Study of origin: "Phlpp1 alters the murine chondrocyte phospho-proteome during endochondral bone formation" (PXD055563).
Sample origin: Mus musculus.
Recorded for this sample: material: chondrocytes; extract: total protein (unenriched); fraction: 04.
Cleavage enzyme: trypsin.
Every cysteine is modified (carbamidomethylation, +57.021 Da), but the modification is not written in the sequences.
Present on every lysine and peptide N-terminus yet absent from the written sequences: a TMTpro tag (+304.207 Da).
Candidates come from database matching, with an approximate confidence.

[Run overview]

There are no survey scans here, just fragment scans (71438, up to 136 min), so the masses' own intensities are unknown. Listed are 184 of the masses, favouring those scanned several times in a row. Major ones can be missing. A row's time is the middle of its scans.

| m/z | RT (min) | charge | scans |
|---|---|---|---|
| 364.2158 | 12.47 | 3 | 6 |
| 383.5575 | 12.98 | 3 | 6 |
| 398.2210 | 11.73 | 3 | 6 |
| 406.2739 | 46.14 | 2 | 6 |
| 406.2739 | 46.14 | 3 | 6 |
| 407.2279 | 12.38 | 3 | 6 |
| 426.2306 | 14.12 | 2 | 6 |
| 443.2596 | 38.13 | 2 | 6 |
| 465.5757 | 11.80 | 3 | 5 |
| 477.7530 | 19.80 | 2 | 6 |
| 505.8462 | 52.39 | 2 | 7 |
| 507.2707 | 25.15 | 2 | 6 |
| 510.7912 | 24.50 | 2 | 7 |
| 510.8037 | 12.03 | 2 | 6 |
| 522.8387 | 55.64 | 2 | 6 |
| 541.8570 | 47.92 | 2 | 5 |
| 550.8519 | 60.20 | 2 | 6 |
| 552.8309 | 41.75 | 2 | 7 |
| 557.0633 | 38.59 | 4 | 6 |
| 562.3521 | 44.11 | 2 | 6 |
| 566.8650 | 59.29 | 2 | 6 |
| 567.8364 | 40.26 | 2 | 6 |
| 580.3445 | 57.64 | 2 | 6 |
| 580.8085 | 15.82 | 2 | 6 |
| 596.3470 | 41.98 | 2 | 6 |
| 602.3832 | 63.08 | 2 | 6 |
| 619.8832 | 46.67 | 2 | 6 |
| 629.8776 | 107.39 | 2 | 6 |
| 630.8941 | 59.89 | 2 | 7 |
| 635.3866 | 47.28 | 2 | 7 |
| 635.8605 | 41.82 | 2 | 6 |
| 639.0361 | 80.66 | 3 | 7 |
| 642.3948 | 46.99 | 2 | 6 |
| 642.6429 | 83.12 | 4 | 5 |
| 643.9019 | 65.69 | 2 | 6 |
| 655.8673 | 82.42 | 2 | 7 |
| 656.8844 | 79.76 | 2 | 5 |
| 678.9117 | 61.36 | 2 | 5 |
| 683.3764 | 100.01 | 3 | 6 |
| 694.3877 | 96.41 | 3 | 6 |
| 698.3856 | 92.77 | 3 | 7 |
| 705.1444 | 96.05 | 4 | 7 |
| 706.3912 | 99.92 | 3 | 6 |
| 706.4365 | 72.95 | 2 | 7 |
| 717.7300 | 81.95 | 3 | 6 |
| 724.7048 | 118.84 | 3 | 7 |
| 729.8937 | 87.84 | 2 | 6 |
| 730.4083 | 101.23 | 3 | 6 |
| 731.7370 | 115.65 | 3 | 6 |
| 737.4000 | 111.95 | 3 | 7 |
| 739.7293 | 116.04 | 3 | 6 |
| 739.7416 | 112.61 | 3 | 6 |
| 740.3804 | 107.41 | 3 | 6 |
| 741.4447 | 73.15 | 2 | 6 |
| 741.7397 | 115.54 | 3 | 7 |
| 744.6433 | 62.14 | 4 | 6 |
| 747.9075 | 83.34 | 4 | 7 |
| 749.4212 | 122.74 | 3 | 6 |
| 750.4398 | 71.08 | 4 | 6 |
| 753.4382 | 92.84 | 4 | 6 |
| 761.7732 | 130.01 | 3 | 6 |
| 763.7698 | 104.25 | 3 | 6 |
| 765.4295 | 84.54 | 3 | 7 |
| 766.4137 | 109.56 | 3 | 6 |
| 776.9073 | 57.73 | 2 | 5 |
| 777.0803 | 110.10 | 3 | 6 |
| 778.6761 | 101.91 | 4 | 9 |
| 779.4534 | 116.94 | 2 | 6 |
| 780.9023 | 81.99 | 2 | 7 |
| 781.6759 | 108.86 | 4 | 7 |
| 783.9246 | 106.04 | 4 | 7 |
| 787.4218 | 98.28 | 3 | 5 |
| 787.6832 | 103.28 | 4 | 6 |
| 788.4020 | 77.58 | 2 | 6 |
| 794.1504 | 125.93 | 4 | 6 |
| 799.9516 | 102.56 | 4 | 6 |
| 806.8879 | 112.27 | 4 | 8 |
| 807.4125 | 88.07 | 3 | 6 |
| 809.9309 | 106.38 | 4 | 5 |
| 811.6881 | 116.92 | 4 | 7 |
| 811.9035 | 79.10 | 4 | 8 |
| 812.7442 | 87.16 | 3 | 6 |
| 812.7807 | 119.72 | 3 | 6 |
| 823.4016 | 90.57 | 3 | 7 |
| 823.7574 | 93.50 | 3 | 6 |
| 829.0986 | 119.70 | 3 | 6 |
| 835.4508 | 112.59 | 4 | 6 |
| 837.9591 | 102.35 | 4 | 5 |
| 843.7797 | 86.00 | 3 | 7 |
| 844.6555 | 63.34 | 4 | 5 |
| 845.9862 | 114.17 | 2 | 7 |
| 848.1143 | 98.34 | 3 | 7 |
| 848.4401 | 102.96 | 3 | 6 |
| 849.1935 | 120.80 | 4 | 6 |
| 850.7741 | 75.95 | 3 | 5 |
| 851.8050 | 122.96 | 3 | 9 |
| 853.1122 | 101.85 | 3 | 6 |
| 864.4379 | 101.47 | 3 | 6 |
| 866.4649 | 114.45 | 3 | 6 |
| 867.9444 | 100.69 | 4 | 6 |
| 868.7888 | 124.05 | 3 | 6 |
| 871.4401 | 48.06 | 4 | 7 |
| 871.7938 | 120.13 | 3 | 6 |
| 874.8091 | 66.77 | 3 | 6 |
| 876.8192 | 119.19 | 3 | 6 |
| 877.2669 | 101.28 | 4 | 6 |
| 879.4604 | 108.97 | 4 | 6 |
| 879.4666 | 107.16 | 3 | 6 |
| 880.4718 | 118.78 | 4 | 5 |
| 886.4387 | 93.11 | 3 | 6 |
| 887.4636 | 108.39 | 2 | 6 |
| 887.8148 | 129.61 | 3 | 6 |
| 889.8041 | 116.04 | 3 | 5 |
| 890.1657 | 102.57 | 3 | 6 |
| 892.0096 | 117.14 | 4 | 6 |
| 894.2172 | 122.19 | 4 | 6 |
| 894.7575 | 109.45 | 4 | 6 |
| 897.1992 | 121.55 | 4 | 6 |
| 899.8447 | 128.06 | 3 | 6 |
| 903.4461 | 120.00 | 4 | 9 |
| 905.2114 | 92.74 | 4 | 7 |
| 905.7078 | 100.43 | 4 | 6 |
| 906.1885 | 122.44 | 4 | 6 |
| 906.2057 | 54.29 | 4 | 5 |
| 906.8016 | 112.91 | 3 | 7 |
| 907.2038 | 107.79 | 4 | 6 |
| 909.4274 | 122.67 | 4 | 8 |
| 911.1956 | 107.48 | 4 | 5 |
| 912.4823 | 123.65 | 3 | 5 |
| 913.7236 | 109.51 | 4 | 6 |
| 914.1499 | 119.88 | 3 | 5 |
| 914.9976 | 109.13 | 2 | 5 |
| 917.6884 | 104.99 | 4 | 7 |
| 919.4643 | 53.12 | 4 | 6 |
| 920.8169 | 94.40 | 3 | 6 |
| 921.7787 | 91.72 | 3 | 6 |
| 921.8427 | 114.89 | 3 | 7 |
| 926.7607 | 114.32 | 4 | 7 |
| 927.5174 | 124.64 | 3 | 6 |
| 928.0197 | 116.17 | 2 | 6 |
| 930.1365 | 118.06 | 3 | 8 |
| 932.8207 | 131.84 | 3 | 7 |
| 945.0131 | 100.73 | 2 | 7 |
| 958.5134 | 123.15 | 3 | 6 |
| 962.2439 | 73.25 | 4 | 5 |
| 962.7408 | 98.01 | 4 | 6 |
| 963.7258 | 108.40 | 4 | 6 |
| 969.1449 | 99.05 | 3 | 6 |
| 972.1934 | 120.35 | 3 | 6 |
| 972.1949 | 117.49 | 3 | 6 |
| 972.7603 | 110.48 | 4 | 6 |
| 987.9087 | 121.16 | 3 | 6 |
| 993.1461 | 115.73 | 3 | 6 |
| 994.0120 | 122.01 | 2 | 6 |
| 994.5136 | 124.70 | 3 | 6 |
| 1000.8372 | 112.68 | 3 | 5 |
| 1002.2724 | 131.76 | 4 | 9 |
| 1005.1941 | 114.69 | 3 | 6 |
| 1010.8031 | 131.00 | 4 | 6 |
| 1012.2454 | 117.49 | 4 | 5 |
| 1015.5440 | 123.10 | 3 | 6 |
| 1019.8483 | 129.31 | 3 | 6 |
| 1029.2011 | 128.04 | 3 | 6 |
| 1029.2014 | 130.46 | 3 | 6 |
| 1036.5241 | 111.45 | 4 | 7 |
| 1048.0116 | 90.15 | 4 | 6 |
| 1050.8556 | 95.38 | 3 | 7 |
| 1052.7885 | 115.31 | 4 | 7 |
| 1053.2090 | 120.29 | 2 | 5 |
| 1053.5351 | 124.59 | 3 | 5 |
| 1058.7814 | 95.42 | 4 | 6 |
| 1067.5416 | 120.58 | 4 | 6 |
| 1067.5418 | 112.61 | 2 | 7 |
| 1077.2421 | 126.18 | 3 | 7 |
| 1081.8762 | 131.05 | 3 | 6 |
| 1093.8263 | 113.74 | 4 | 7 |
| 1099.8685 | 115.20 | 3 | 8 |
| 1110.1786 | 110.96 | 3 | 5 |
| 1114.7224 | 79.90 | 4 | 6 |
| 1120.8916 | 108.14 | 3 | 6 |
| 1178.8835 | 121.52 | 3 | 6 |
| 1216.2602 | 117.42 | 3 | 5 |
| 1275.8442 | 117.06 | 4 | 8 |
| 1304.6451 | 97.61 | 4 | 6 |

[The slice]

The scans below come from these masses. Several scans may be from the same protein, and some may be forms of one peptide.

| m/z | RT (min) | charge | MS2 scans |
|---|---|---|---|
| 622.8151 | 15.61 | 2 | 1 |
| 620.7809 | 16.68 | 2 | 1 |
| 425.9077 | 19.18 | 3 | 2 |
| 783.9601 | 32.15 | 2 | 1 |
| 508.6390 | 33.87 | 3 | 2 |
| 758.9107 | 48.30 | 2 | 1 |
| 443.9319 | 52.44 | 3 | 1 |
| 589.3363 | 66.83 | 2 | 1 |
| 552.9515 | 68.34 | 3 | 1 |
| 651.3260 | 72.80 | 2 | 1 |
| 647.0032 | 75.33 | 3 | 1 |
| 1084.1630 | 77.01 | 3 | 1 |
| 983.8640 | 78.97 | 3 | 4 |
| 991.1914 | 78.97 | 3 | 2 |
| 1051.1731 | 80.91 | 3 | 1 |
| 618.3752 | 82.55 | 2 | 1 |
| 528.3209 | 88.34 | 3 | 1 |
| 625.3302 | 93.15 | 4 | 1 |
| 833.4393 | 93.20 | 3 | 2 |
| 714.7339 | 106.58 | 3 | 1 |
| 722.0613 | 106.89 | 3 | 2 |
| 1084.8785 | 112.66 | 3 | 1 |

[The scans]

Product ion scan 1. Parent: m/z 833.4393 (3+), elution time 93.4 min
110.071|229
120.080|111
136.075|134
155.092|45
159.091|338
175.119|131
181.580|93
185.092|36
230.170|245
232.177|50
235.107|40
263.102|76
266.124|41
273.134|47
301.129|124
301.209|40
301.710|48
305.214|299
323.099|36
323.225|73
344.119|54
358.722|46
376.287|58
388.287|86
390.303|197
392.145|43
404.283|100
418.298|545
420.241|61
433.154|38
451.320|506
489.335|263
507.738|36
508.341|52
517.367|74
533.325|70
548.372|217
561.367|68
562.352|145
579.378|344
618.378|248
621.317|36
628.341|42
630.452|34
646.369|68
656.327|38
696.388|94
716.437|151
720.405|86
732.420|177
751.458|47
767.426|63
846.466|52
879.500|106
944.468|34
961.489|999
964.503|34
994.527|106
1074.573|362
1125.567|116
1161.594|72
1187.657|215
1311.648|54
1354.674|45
Peak labels:
451.320 y1
579.378 y2
716.437 y3
358.722 y3(2+)
879.500 y4
994.527 y5
1125.567 y6
1311.648 y7
656.327 y7(2+)
418.298 b1
489.335 b2
618.378 b3
732.420 b4
846.466 b5
961.489 b6
1074.573 b7
1187.657 b8
561.367 y2-18
562.352 y2-17
944.468 b6-17
390.303 a1
266.124 internal HQ
273.134 internal YH-28
301.129 internal YH
344.119 internal NND
433.154 internal WMD
110.071 imm(H)
136.075 imm(Y)
159.091 imm(W)
305.214 tag ion
Match: IAENNDLLWMDYHQK
How sure: 99%
Source protein: Myc box-dependent-interacting protein 1 (Bin1, O08539)

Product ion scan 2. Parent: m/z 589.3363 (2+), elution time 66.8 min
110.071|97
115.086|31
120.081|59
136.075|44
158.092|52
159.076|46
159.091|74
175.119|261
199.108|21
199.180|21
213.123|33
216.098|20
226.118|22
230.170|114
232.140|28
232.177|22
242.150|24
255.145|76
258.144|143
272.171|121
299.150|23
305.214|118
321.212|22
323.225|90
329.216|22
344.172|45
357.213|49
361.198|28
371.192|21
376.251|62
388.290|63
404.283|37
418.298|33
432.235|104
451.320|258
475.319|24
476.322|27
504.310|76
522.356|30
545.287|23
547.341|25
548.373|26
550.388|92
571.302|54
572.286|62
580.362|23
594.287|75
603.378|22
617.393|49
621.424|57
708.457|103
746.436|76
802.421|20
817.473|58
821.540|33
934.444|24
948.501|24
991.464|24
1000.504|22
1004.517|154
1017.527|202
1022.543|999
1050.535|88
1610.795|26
Peak labels:
175.119 y1
361.198 y2
432.235 y3
802.421 y6
376.251 b1
504.310 b2
617.393 b3
746.436 b4
817.473 b5
158.092 y1-17
344.172 y2-17
159.091 imm(W)
305.214 tag ion
Match: AQLEAWR
How sure: 98%
Source protein: TRIO and F-actin-binding protein (Triobp, Q99KW3)

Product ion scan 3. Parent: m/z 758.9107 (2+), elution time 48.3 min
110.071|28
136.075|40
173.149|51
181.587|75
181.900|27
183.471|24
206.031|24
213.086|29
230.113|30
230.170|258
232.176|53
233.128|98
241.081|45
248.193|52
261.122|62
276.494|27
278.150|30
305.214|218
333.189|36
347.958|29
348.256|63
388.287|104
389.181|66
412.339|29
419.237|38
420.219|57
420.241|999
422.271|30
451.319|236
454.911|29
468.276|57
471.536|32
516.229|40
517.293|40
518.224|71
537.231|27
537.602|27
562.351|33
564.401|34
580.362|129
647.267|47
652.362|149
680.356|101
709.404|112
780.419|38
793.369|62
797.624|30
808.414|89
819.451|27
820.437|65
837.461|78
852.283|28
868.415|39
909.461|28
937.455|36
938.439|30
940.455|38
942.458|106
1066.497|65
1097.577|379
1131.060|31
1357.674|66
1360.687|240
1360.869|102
Peak labels:
451.319 y1
580.362 y2
709.404 y3
837.461 y4
419.237 y4(2+)
1097.577 y6
420.241 b1
517.293 b2
680.356 b3
808.414 b4
937.455 b5
1066.497 b6
562.351 y2-18
819.451 y4-18
820.437 y4-17
652.362 a3
780.419 a4
909.461 a5
233.128 internal PY-28
261.122 internal PY
389.181 internal PYQ
518.224 internal PYQE
647.267 internal PYQEE
136.075 imm(Y)
305.214 tag ion
Match: DPYQEEK
How sure: 99%
Source protein: Lysosomal acid phosphatase (Acp2, P24638)

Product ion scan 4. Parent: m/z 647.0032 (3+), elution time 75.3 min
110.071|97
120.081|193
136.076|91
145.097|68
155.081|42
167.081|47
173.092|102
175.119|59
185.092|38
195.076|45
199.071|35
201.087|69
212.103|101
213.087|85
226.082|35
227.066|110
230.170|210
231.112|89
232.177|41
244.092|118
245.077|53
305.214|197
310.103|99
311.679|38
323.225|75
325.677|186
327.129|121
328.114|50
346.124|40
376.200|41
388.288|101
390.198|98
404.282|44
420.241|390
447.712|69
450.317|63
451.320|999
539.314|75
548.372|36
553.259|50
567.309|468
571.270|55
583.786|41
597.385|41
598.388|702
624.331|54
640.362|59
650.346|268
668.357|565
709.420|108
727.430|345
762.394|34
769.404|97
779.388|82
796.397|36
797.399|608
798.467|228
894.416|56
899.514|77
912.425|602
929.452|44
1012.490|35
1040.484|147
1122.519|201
Peak labels:
451.320 y1
598.388 y2
727.430 y3
798.467 y4
899.514 y5
420.241 b1
567.309 b2
668.357 b3
797.399 b4
912.425 b5
1040.484 b6
709.420 y3-18
650.346 b3-18
779.388 b4-18
894.416 b5-18
539.314 a2
640.362 a3
769.404 a4
1012.490 a6
145.097 internal TA-28
155.081 internal TA-18
173.092 internal TA
201.087 internal AE
227.066 internal ED-18
244.092 internal DQ
245.077 internal ED
328.114 internal TED-18
346.124 internal TED
120.081 imm(F)
305.214 tag ion
Match: DFTEDQTAEFK
How sure: 99%
Source protein: Myosin light polypeptide 6 (Myl6, Q60605)

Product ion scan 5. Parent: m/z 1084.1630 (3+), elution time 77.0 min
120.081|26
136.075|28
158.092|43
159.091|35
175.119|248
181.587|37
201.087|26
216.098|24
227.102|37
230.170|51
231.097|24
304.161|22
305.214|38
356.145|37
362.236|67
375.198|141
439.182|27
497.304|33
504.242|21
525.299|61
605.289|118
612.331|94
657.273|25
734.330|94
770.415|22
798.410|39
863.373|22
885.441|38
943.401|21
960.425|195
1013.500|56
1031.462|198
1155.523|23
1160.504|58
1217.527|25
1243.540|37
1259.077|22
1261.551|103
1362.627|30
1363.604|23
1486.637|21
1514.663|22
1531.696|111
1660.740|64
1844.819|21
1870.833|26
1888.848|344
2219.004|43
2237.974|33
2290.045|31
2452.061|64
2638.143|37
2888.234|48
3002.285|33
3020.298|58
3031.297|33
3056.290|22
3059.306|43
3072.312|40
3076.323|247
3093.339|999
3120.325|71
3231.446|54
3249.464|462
Peak labels:
175.119 y1
304.161 y2
375.198 y3
504.242 y4
605.289 y5
734.330 y6
863.373 y7
960.425 y8
1031.462 y9
1160.504 y10
1261.551 y11
1531.696 y13
1660.740 y14
1888.848 y16
2237.974 y19
1363.604 y23(2+)
362.236 b1
525.299 b2
612.331 b3
798.410 b4
885.441 b5
1013.500 b6
1362.627 b9
1259.077 b19(2+)
158.092 y1-17
943.401 y8-17
1243.540 y11-18
1514.663 y13-17
1870.833 y16-18
497.304 a2
770.415 a4
201.087 internal EA
216.098 internal SQ
227.102 internal PE
231.097 internal TE
356.145 internal PEE
657.273 internal PEETEA
120.081 imm(F)
136.075 imm(Y)
159.091 imm(W)
305.214 tag ion
Match: GYSWSQFSDVEENRTEAPEETEAER
How sure: 99%
Source protein: Bcl-2-like protein 1 (Bcl2l1, Q64373)

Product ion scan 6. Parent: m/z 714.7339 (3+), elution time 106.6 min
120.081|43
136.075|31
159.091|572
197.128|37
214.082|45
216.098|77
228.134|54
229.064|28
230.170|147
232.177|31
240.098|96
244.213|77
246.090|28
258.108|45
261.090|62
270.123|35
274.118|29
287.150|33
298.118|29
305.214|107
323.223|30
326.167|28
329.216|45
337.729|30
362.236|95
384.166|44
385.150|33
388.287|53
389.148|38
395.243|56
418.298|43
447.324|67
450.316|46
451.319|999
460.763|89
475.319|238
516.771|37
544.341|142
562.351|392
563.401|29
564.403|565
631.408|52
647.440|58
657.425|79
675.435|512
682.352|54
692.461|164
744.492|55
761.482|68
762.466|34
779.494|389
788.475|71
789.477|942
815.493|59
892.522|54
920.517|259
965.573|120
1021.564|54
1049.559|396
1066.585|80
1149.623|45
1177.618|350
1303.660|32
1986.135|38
Peak labels:
451.319 y1
564.403 y2
692.461 y3
779.494 y4
965.573 y5
362.236 b1
475.319 b2
562.351 b3
675.435 b4
789.477 b5
920.517 b6
1049.559 b7
1177.618 b8
761.482 y4-18
762.466 y4-17
544.341 b3-18
657.425 b4-18
447.324 a2
647.440 a4
892.522 a6
1021.564 a7
1149.623 a8
216.098 internal SQ
228.134 internal LN
240.098 internal EQ-18
246.090 internal NM
258.108 internal EQ
261.090 internal ME
274.118 internal WS
389.148 internal MEQ
159.091 imm(W)
305.214 tag ion
Match: GISLNMEQWSQLK
How sure: 99%
Source protein: Activated RNA polymerase II transcriptional coactivator p15 (Sub1, P11031)

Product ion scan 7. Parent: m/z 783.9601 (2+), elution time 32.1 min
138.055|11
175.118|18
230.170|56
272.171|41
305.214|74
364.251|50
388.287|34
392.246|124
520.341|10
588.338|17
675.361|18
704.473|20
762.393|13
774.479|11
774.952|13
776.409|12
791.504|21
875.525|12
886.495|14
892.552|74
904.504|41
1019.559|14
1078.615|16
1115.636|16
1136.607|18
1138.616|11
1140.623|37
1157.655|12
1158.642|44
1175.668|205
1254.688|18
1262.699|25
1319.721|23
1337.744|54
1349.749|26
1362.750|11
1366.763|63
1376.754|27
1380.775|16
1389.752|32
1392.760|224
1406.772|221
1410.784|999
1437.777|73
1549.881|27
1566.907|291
Peak labels:
175.118 y1
272.171 y2
704.473 y3
791.504 y4
892.552 y5
1078.615 y7
1175.668 y8
588.338 y8(2+)
392.246 b1
675.361 b4
776.409 b5
774.479 y4-17
875.525 y5-17
1157.655 y8-18
1158.642 y8-17
364.251 a1
774.952 p-18(2+)
1566.907 p
904.504 internal PGETSK
305.214 tag ion
Match: SPGETSKPR
How sure: 99%
Source protein: NSFL1 cofactor p47 (Nsfl1c, Q9CZ44)

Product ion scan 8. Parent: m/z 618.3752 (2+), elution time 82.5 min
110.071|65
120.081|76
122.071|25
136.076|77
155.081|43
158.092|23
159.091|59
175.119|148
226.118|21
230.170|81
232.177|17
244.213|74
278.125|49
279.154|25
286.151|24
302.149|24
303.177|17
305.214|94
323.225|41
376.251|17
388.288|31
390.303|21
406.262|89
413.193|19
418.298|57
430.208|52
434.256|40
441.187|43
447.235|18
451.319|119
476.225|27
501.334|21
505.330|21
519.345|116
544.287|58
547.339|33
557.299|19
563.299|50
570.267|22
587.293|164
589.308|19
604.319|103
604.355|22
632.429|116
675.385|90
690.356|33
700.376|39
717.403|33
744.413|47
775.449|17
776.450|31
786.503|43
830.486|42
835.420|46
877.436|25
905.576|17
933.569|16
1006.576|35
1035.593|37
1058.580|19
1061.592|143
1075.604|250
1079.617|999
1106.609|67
Peak labels:
175.119 y1
303.177 y2
604.319 y5
717.403 y6
830.486 y7
406.262 b1
519.345 b2
632.429 b3
786.503 b5
933.569 b6
158.092 y1-17
286.151 y2-17
587.293 y5-17
700.376 y6-17
501.334 b2-18
905.576 a6
302.149 internal PGF
430.208 internal PGFQ
120.081 imm(F)
305.214 tag ion
Match: TILPGFQR
How sure: 99%
Source protein: Dermatan-sulfate epimerase (Dse, Q8BLI4)

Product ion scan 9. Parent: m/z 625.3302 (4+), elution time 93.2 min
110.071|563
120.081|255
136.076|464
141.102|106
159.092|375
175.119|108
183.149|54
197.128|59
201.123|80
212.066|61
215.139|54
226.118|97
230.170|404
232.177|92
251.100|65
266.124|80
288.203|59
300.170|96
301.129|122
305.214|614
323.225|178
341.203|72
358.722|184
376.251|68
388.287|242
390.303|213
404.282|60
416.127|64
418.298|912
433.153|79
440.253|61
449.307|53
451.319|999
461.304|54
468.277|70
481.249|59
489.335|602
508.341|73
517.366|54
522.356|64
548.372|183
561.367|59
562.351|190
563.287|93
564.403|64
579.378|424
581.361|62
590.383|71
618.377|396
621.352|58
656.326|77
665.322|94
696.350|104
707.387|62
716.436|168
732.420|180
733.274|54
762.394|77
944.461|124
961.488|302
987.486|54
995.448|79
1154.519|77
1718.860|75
The same neutral mass as scan 1, in a different charge state and at about the same time. The peaks in common include scan 1's b3, b4, b6, y1, y2, y3, y3(2+) and y7(2+).
Peak labels:
451.319 y1
579.378 y2
716.436 y3
358.722 y3(2+)
440.253 y4(2+)
563.287 y6(2+)
656.326 y7(2+)
418.298 b1
489.335 b2
618.377 b3
732.420 b4
961.488 b6
561.367 y2-18
562.351 y2-17
944.461 b6-17
390.303 a1
590.383 a3
266.124 internal HQ
300.170 internal LW
301.129 internal YH
433.153 internal WMD
110.071 imm(H)
136.076 imm(Y)
159.092 imm(W)
305.214 tag ion
Match: IAENNDLLWMDYHQK
How sure: 99%
Source protein: Myc box-dependent-interacting protein 1 (Bin1, O08539)

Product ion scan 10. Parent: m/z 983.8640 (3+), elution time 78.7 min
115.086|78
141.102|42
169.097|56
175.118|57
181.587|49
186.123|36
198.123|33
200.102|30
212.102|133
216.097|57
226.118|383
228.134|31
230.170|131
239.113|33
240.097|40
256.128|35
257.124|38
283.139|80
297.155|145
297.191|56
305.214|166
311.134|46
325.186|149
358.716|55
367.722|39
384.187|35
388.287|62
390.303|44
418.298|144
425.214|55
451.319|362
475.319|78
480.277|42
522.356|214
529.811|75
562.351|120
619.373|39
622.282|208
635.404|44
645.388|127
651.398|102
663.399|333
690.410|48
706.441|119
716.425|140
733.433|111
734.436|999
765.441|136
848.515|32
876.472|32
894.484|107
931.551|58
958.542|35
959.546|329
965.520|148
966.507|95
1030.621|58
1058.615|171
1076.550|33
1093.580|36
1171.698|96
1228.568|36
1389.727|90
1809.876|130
Peak labels:
451.319 y1
522.356 y2
651.398 y3
765.441 y4
894.484 y5
965.520 y6
1093.580 y7
1389.727 y10
418.298 b1
475.319 b2
562.351 b3
663.399 b4
734.436 b5
959.546 b7
1058.615 b8
1171.698 b9
876.472 y5-18
1076.550 y7-17
645.388 b4-18
716.425 b5-18
390.303 a1
635.404 a4
706.441 a5
931.551 a7
1030.621 a8
141.102 internal AP-28
169.097 internal AP
198.123 internal PQ-28
200.102 internal AQ
216.097 internal NT
226.118 internal PQ
228.134 internal QV
256.128 internal SPA
257.124 internal QQ
297.155 internal APQ
325.186 internal PQV
384.187 internal SPAQ
425.214 internal PAQQ
305.214 tag ion
Match: LGSTAPQVLNTSSPAQQAENEAK
How sure: 99%
Source protein: NSFL1 cofactor p47 (Nsfl1c, Q9CZ44)

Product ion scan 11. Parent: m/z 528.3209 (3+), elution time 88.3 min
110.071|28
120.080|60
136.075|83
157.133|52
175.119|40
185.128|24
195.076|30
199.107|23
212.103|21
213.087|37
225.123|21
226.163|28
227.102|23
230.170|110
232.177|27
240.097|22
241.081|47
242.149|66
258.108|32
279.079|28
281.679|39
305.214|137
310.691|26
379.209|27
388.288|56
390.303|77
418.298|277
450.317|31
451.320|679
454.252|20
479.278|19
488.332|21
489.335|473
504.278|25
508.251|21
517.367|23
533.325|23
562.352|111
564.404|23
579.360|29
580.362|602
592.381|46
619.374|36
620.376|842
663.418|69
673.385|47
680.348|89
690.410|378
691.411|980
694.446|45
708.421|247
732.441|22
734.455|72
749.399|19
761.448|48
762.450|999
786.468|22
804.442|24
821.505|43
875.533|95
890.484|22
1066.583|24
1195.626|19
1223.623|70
Peak labels:
451.320 y1
226.163 y1(2+)
580.362 y2
708.421 y3
821.505 y4
418.298 b1
489.335 b2
620.376 b3
691.411 b4
762.450 b5
875.533 b6
562.352 y2-18
281.679 y2-18(2+)
690.410 y3-18
390.303 a1
592.381 a3
663.418 a4
734.455 a5
157.133 internal AL-28
185.128 internal AL
240.097 internal QE-18
242.149 internal LQ
258.108 internal QE
305.214 tag ion
Match: LAMAALQEK
How sure: 99%
Source protein: TRIO and F-actin-binding protein (Triobp, Q99KW3)

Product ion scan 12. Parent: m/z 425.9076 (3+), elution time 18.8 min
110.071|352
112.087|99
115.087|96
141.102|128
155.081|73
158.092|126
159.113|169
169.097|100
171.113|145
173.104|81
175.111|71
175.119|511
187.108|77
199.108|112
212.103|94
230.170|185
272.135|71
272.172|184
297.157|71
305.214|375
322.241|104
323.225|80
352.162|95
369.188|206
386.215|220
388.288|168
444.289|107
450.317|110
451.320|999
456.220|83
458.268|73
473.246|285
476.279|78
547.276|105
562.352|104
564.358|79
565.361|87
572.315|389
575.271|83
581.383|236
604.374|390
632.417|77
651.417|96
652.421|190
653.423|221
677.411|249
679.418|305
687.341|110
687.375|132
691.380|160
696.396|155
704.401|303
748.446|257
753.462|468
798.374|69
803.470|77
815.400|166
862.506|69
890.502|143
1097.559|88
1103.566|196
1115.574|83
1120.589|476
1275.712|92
Peak labels:
175.119 y1
386.215 y3
473.246 y4
572.315 y5
687.341 y6
815.400 y7
704.401 b3
803.470 b4
890.502 b5
158.092 y1-17
272.135 y2-17
369.188 y3-17
456.220 y4-17
798.374 y7-17
687.375 b3-17
862.506 a5
1275.712 p
112.087 imm(R-17)
305.214 tag ion
Match: RQDVSPNR
How sure: 99%
Source protein: Ral GTPase-activating protein subunit alpha-1 (Ralgapa1, Q6GYP7)

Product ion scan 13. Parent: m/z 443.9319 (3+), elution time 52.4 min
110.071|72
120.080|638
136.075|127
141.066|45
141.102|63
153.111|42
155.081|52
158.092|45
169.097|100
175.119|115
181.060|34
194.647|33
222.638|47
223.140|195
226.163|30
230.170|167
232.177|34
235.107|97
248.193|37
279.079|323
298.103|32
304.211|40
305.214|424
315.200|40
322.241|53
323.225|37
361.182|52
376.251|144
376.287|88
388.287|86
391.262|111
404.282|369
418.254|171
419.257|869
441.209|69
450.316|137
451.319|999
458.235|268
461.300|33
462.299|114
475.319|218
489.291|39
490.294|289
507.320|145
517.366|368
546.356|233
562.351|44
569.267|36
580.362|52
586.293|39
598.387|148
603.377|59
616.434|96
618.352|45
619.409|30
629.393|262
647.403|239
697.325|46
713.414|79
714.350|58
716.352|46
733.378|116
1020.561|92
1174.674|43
Peak labels:
175.119 y1
361.182 y3
458.235 y4
586.293 y5
714.350 y6
404.282 b1
517.366 b2
616.434 b3
158.092 y1-17
441.209 y4-17
569.267 y5-17
697.325 y6-17
376.287 a1
305.214 tag ion
Match: VIVQQPGER
How sure: 99%
Source protein: Unconventional myosin-Id (Myo1d, Q5SYD0)

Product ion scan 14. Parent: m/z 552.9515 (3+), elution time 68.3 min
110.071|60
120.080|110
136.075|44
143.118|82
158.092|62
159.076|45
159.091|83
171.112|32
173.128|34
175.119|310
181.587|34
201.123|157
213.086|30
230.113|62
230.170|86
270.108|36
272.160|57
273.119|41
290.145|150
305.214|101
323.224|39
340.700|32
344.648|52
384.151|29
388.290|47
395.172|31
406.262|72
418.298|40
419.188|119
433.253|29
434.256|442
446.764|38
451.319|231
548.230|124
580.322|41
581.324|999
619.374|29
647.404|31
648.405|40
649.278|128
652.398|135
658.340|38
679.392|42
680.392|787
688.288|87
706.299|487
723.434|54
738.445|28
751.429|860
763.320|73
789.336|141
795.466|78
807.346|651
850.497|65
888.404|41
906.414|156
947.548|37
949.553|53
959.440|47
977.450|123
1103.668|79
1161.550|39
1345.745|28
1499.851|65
Peak labels:
175.119 y1
290.145 y2
419.188 y3
548.230 y4
649.278 y5
706.299 y6
807.346 y7
906.414 y8
977.450 y9
434.256 b1
581.324 b2
680.392 b3
751.429 b4
850.497 b5
158.092 y1-17
273.119 y2-17
688.288 y6-18
344.648 y6-18(2+)
789.336 y7-18
395.172 y7-18(2+)
888.404 y8-18
959.440 y9-18
406.262 a1
652.398 a3
723.434 a4
143.118 internal VA-28
159.076 internal TG
171.112 internal VA
173.128 internal VT-28
201.123 internal VT
272.160 internal AVT
120.080 imm(F)
305.214 tag ion
Match: EFVAVTGTEEDR
How sure: 99%
Source protein: NSFL1 cofactor p47 (Nsfl1c, Q9CZ44)

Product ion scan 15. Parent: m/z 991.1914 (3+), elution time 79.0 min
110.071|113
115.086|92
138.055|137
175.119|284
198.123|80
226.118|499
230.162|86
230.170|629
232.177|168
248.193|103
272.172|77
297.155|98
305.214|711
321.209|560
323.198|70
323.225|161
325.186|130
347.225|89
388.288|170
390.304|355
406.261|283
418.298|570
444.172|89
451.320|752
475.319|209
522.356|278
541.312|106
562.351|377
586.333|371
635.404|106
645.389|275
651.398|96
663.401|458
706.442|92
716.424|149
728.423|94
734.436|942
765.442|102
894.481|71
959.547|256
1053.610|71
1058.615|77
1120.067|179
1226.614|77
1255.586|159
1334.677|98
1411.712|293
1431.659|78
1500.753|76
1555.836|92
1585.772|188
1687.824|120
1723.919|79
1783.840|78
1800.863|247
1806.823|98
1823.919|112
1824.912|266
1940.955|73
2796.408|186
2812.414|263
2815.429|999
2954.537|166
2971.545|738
Relative to scan 10, the neutral mass is about 21.98 Da heavier. The peaks in common include that scan's b4, b5, b7, b8, y1, y2, y3 and y4. Moved by the same mass: scan 10's y10 to 1411.712.
Peak labels:
451.320 y1
522.356 y2
651.398 y3
765.442 y4
1411.712 y10
1585.772 y12
1800.863 y14
418.298 b1
475.319 b2
562.351 b3
663.401 b4
734.436 b5
959.547 b7
1058.615 b8
1783.840 y14-17
645.389 b4-18
716.424 b5-18
390.304 a1
635.404 a4
706.442 a5
2971.545 p
297.155 internal APQ
325.186 internal PQV
305.214 tag ion
Match: LGSTAPQVLNTSSPAQQAENEAK plus a sodium ion in place of a proton (+21.982 Da), site not determined
How sure: 90%
Source protein: NSFL1 cofactor p47 (Nsfl1c, Q9CZ44)

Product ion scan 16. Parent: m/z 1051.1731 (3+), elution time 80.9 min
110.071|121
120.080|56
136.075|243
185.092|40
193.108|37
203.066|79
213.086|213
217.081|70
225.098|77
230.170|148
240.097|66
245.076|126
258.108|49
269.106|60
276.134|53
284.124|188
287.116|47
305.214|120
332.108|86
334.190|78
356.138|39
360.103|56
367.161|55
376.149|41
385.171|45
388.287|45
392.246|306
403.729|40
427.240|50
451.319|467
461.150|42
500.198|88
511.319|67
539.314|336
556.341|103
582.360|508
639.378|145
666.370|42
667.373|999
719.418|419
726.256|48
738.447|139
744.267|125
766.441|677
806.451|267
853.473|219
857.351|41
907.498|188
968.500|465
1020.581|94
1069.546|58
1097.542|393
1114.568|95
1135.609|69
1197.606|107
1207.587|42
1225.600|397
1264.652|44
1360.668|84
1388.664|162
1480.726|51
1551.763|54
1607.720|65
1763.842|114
Peak labels:
451.319 y1
582.360 y2
719.418 y3
806.451 y4
403.729 y4(2+)
907.498 y5
1020.581 y6
1135.609 y7
1264.652 y8
1480.726 y10
1551.763 y11
1763.842 y13
392.246 b1
539.314 b2
667.373 b3
766.441 b4
853.473 b5
968.500 b6
1097.542 b7
1225.600 b8
1388.664 b9
1207.587 b8-18
511.319 a2
639.378 a3
738.447 a4
1069.546 a7
1197.606 a8
1360.668 a9
185.092 internal PD-28
203.066 internal SD
213.086 internal PD
217.081 internal TD
225.098 internal SH
240.097 internal EQ-18
245.076 internal DE
258.108 internal EQ
269.106 internal HM
276.134 internal FQ
284.124 internal PDA
332.108 internal SDE
356.138 internal SHM
360.103 internal DED
376.149 internal YPD
385.171 internal PDAT
461.150 internal TDED
500.198 internal PDATD
110.071 imm(H)
120.080 imm(F)
136.075 imm(Y)
305.214 tag ion
Match: SFQVSDEQYPDATDEDLTSHMK
How sure: 99%
Source protein: Osteopontin (Spp1, P10923)

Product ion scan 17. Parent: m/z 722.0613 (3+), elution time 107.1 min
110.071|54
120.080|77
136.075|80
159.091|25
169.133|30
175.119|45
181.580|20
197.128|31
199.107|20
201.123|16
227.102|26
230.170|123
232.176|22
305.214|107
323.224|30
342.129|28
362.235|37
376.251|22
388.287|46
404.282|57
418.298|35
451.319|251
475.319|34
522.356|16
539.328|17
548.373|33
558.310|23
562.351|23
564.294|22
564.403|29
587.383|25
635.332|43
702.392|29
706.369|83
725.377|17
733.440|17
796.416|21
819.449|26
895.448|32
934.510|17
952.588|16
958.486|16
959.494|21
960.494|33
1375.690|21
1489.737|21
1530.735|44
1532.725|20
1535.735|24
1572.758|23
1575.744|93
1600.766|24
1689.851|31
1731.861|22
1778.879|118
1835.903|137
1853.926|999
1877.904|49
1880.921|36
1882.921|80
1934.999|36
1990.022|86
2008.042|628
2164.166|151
Peak labels:
451.319 y1
564.403 y2
1375.690 y8
1489.737 y9
1689.851 y11
362.235 b1
475.319 b2
562.351 b3
1600.766 b11
2164.166 p
159.091 imm(W)
305.214 tag ion
Match: GISLNMEQWSQLK plus a sodium ion in place of a proton (+21.982 Da), site not determined
How sure: 40%
Also possible: none of these (60%)
Source protein: Activated RNA polymerase II transcriptional coactivator p15 (Sub1, P11031), if the peptide is right

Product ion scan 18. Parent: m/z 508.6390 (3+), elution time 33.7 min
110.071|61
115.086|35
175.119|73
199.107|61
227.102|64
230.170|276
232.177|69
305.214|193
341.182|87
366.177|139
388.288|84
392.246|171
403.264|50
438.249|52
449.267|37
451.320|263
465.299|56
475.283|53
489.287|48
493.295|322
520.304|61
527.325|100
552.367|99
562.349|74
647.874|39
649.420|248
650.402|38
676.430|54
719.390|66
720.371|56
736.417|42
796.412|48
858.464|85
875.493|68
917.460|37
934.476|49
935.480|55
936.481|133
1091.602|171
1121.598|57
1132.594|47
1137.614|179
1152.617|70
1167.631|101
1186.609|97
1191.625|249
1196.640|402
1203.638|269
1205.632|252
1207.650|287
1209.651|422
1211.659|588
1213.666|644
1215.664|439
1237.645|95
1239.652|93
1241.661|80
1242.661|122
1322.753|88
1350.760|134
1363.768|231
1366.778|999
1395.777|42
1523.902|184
Peak labels:
451.320 y1
552.367 y2
649.420 y3
403.264 y4(2+)
392.246 b1
493.295 b2
719.390 b4
875.493 b5
438.249 b5(2+)
475.283 b2-18
858.464 b5-17
465.299 a2
562.349 a3
1523.902 p
305.214 tag ion
Match: STPERPTK
How sure: 99%
Source protein: TRIO and F-actin-binding protein (Triobp, Q99KW3)

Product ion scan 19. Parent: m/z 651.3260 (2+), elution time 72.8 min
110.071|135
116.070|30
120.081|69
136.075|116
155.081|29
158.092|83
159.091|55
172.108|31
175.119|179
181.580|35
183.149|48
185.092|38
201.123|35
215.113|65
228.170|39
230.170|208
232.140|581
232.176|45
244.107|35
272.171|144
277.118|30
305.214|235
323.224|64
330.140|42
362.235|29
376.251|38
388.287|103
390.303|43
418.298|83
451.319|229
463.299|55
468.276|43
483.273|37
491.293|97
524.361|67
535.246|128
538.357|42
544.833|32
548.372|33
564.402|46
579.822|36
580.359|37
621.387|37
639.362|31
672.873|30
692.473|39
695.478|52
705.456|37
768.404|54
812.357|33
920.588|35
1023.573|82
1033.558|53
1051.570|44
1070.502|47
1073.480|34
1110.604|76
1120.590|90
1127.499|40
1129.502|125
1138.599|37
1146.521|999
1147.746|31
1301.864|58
Peak labels:
175.119 y1
232.140 y2
535.246 y5
491.293 b1
1070.502 b6
158.092 y1-17
215.113 y2-17
330.140 y3-17
463.299 a1
120.081 imm(F)
159.091 imm(W)
305.214 tag ion
Match: WFESTDGR
How sure: 98%
Source protein: TRIO and F-actin-binding protein (Triobp, Q99KW3)

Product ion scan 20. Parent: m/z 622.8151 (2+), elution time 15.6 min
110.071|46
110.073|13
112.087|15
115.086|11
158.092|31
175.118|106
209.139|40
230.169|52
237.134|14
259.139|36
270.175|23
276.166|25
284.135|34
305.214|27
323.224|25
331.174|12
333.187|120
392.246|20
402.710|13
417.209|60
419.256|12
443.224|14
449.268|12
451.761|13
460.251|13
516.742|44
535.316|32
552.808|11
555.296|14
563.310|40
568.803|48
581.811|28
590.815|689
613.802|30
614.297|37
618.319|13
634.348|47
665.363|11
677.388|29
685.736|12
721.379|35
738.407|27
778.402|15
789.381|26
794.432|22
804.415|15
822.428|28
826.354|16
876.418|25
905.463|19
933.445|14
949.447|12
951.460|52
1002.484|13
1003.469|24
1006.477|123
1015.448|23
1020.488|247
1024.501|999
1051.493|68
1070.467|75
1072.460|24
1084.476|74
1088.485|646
Peak labels:
175.118 y1
276.166 y2
392.246 b1
449.268 b2
563.310 b3
634.348 b4
721.379 b5
822.428 b6
158.092 y1-17
259.139 y2-17
460.251 y4-64
618.319 y6-64
789.381 y8-64
804.415 b6-18
905.463 b7-64
951.460 b7-18
535.316 a3
794.432 a6
590.815 p-64(2+)
614.297 p-17(2+)
112.087 imm(R-17)
305.214 tag ion
Match: SGNASTM(+15.99)TR
How sure: 90%
Source protein: Ral GTPase-activating protein subunit alpha-1 (Ralgapa1, Q6GYP7)

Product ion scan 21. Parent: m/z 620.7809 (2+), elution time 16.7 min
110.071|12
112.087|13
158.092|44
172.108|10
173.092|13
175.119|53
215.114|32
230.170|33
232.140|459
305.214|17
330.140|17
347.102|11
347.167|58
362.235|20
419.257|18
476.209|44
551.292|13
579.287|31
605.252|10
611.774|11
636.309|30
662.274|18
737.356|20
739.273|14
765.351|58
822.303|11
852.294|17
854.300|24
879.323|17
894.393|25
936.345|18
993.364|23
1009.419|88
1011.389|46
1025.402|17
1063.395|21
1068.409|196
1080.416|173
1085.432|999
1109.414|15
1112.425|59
Peak labels:
175.119 y1
232.140 y2
347.167 y3
476.209 y4
605.252 y5
662.274 y6
822.303 y7
879.323 y8
362.235 b1
419.257 b2
579.287 b3
636.309 b4
765.351 b5
894.393 b6
1009.419 b7
158.092 y1-17
215.114 y2-17
330.140 y3-17
551.292 a3
737.356 a5
611.774 p-18(2+)
347.102 internal CGE
112.087 imm(R-17)
305.214 tag ion
Match: GGCGEEDGR
How sure: 99%
Source protein: GRB10-interacting GYF protein 1 (Gigyf1, Q99MR1)

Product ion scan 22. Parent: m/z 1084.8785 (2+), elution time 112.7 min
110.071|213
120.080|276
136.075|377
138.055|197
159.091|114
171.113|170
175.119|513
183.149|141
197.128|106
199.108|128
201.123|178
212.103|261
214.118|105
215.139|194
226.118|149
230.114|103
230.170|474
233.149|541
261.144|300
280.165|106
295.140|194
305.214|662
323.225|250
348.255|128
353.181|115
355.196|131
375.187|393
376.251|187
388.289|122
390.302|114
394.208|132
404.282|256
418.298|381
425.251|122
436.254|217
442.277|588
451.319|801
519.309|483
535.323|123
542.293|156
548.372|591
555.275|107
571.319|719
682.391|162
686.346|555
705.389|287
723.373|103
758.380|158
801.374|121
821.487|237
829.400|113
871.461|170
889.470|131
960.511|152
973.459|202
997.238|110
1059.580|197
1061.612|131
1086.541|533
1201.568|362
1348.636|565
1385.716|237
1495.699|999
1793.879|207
Peak labels: no ion series assigned
Match: unidentified

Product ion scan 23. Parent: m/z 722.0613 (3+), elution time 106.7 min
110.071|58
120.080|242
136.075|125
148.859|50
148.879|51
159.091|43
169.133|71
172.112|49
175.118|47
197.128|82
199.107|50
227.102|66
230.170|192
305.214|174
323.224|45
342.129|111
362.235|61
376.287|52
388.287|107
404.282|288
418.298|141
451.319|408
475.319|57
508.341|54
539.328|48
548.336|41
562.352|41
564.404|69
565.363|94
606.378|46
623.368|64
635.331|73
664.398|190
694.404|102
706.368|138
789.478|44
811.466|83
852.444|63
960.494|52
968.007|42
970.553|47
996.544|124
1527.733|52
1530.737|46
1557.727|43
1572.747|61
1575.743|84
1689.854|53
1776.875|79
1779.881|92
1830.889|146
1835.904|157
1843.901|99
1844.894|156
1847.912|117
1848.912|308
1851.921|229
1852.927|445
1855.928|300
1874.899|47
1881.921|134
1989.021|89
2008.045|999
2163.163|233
Peak labels:
451.319 y1
564.404 y2
1689.854 y11
362.235 b1
475.319 b2
562.352 b3
789.478 b5
159.091 imm(W)
305.214 tag ion
Match: GISLNMEQWSQLK with a sodium ion in place of a proton (+21.982 Da) (unlocalised)
How sure: 40%
Also possible: none of these (60%)
Source protein: Activated RNA polymerase II transcriptional coactivator p15 (Sub1, P11031), if the peptide is right

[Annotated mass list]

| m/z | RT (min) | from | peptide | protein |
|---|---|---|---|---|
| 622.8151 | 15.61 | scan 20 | SGNASTM(+15.99)TR | Ralgapa1 |
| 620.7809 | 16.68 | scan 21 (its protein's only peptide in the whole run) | GGCGEEDGR | Gigyf1 (rests on one peptide) |
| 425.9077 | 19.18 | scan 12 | RQDVSPNR | Ralgapa1 |
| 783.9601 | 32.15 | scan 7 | SPGETSKPR | Nsfl1c |
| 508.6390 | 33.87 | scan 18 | STPERPTK | Triobp |
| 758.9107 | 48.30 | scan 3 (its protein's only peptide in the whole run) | DPYQEEK | Acp2 (rests on one peptide) |
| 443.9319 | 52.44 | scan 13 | VIVQQPGER | Myo1d |
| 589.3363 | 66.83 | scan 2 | AQLEAWR | Triobp |
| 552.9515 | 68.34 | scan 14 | EFVAVTGTEEDR | Nsfl1c |
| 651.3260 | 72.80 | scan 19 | WFESTDGR | Triobp |
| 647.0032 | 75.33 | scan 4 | DFTEDQTAEFK | Myl6 |
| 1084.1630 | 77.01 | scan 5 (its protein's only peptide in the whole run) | GYSWSQFSDVEENRTEAPEETEAER | Bcl2l1 (rests on one peptide) |
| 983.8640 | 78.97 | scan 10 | LGSTAPQVLNTSSPAQQAENEAK | Nsfl1c |
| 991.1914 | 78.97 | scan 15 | LGSTAPQVLNTSSPAQQAENEAK + a sodium ion in place of a proton (+21.982 Da) (site open) | Nsfl1c |
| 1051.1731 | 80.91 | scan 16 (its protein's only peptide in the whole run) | SFQVSDEQYPDATDEDLTSHMK | Spp1 (rests on one peptide) |
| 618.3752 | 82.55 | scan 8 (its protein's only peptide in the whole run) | TILPGFQR | Dse (rests on one peptide) |
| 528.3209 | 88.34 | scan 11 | LAMAALQEK | Triobp |
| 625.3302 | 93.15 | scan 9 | IAENNDLLWMDYHQK | Bin1 |
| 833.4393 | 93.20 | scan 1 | IAENNDLLWMDYHQK | Bin1 |
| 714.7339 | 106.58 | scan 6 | GISLNMEQWSQLK | Sub1 |
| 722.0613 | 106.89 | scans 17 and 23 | GISLNMEQWSQLK, carrying a sodium ion in place of a proton (+21.982 Da) at an undetermined site (only a guess) | Sub1, if the peptide is right |
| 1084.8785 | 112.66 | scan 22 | unknown | - |

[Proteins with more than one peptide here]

- Scans 2, 11, 18 and 19: 4 peptides of TRIO and F-actin-binding protein (Triobp, Q99KW3). These scans cover residues 1614-1621, 1639-1646, 1727-1733 and 1997-2005 of its 2014 residues.
- Scans 7, 10, 14 and 15: 3 peptides of NSFL1 cofactor p47 (Nsfl1c, Q9CZ44). These scans cover residues 11-22, 140-148 and 260-282 of its 370 residues.
- Scans 12 and 20: 2 peptides of Ral GTPase-activating protein subunit alpha-1 (Ralgapa1, Q6GYP7). These scans cover residues 848-856 and 1158-1165 of its 2035 residues.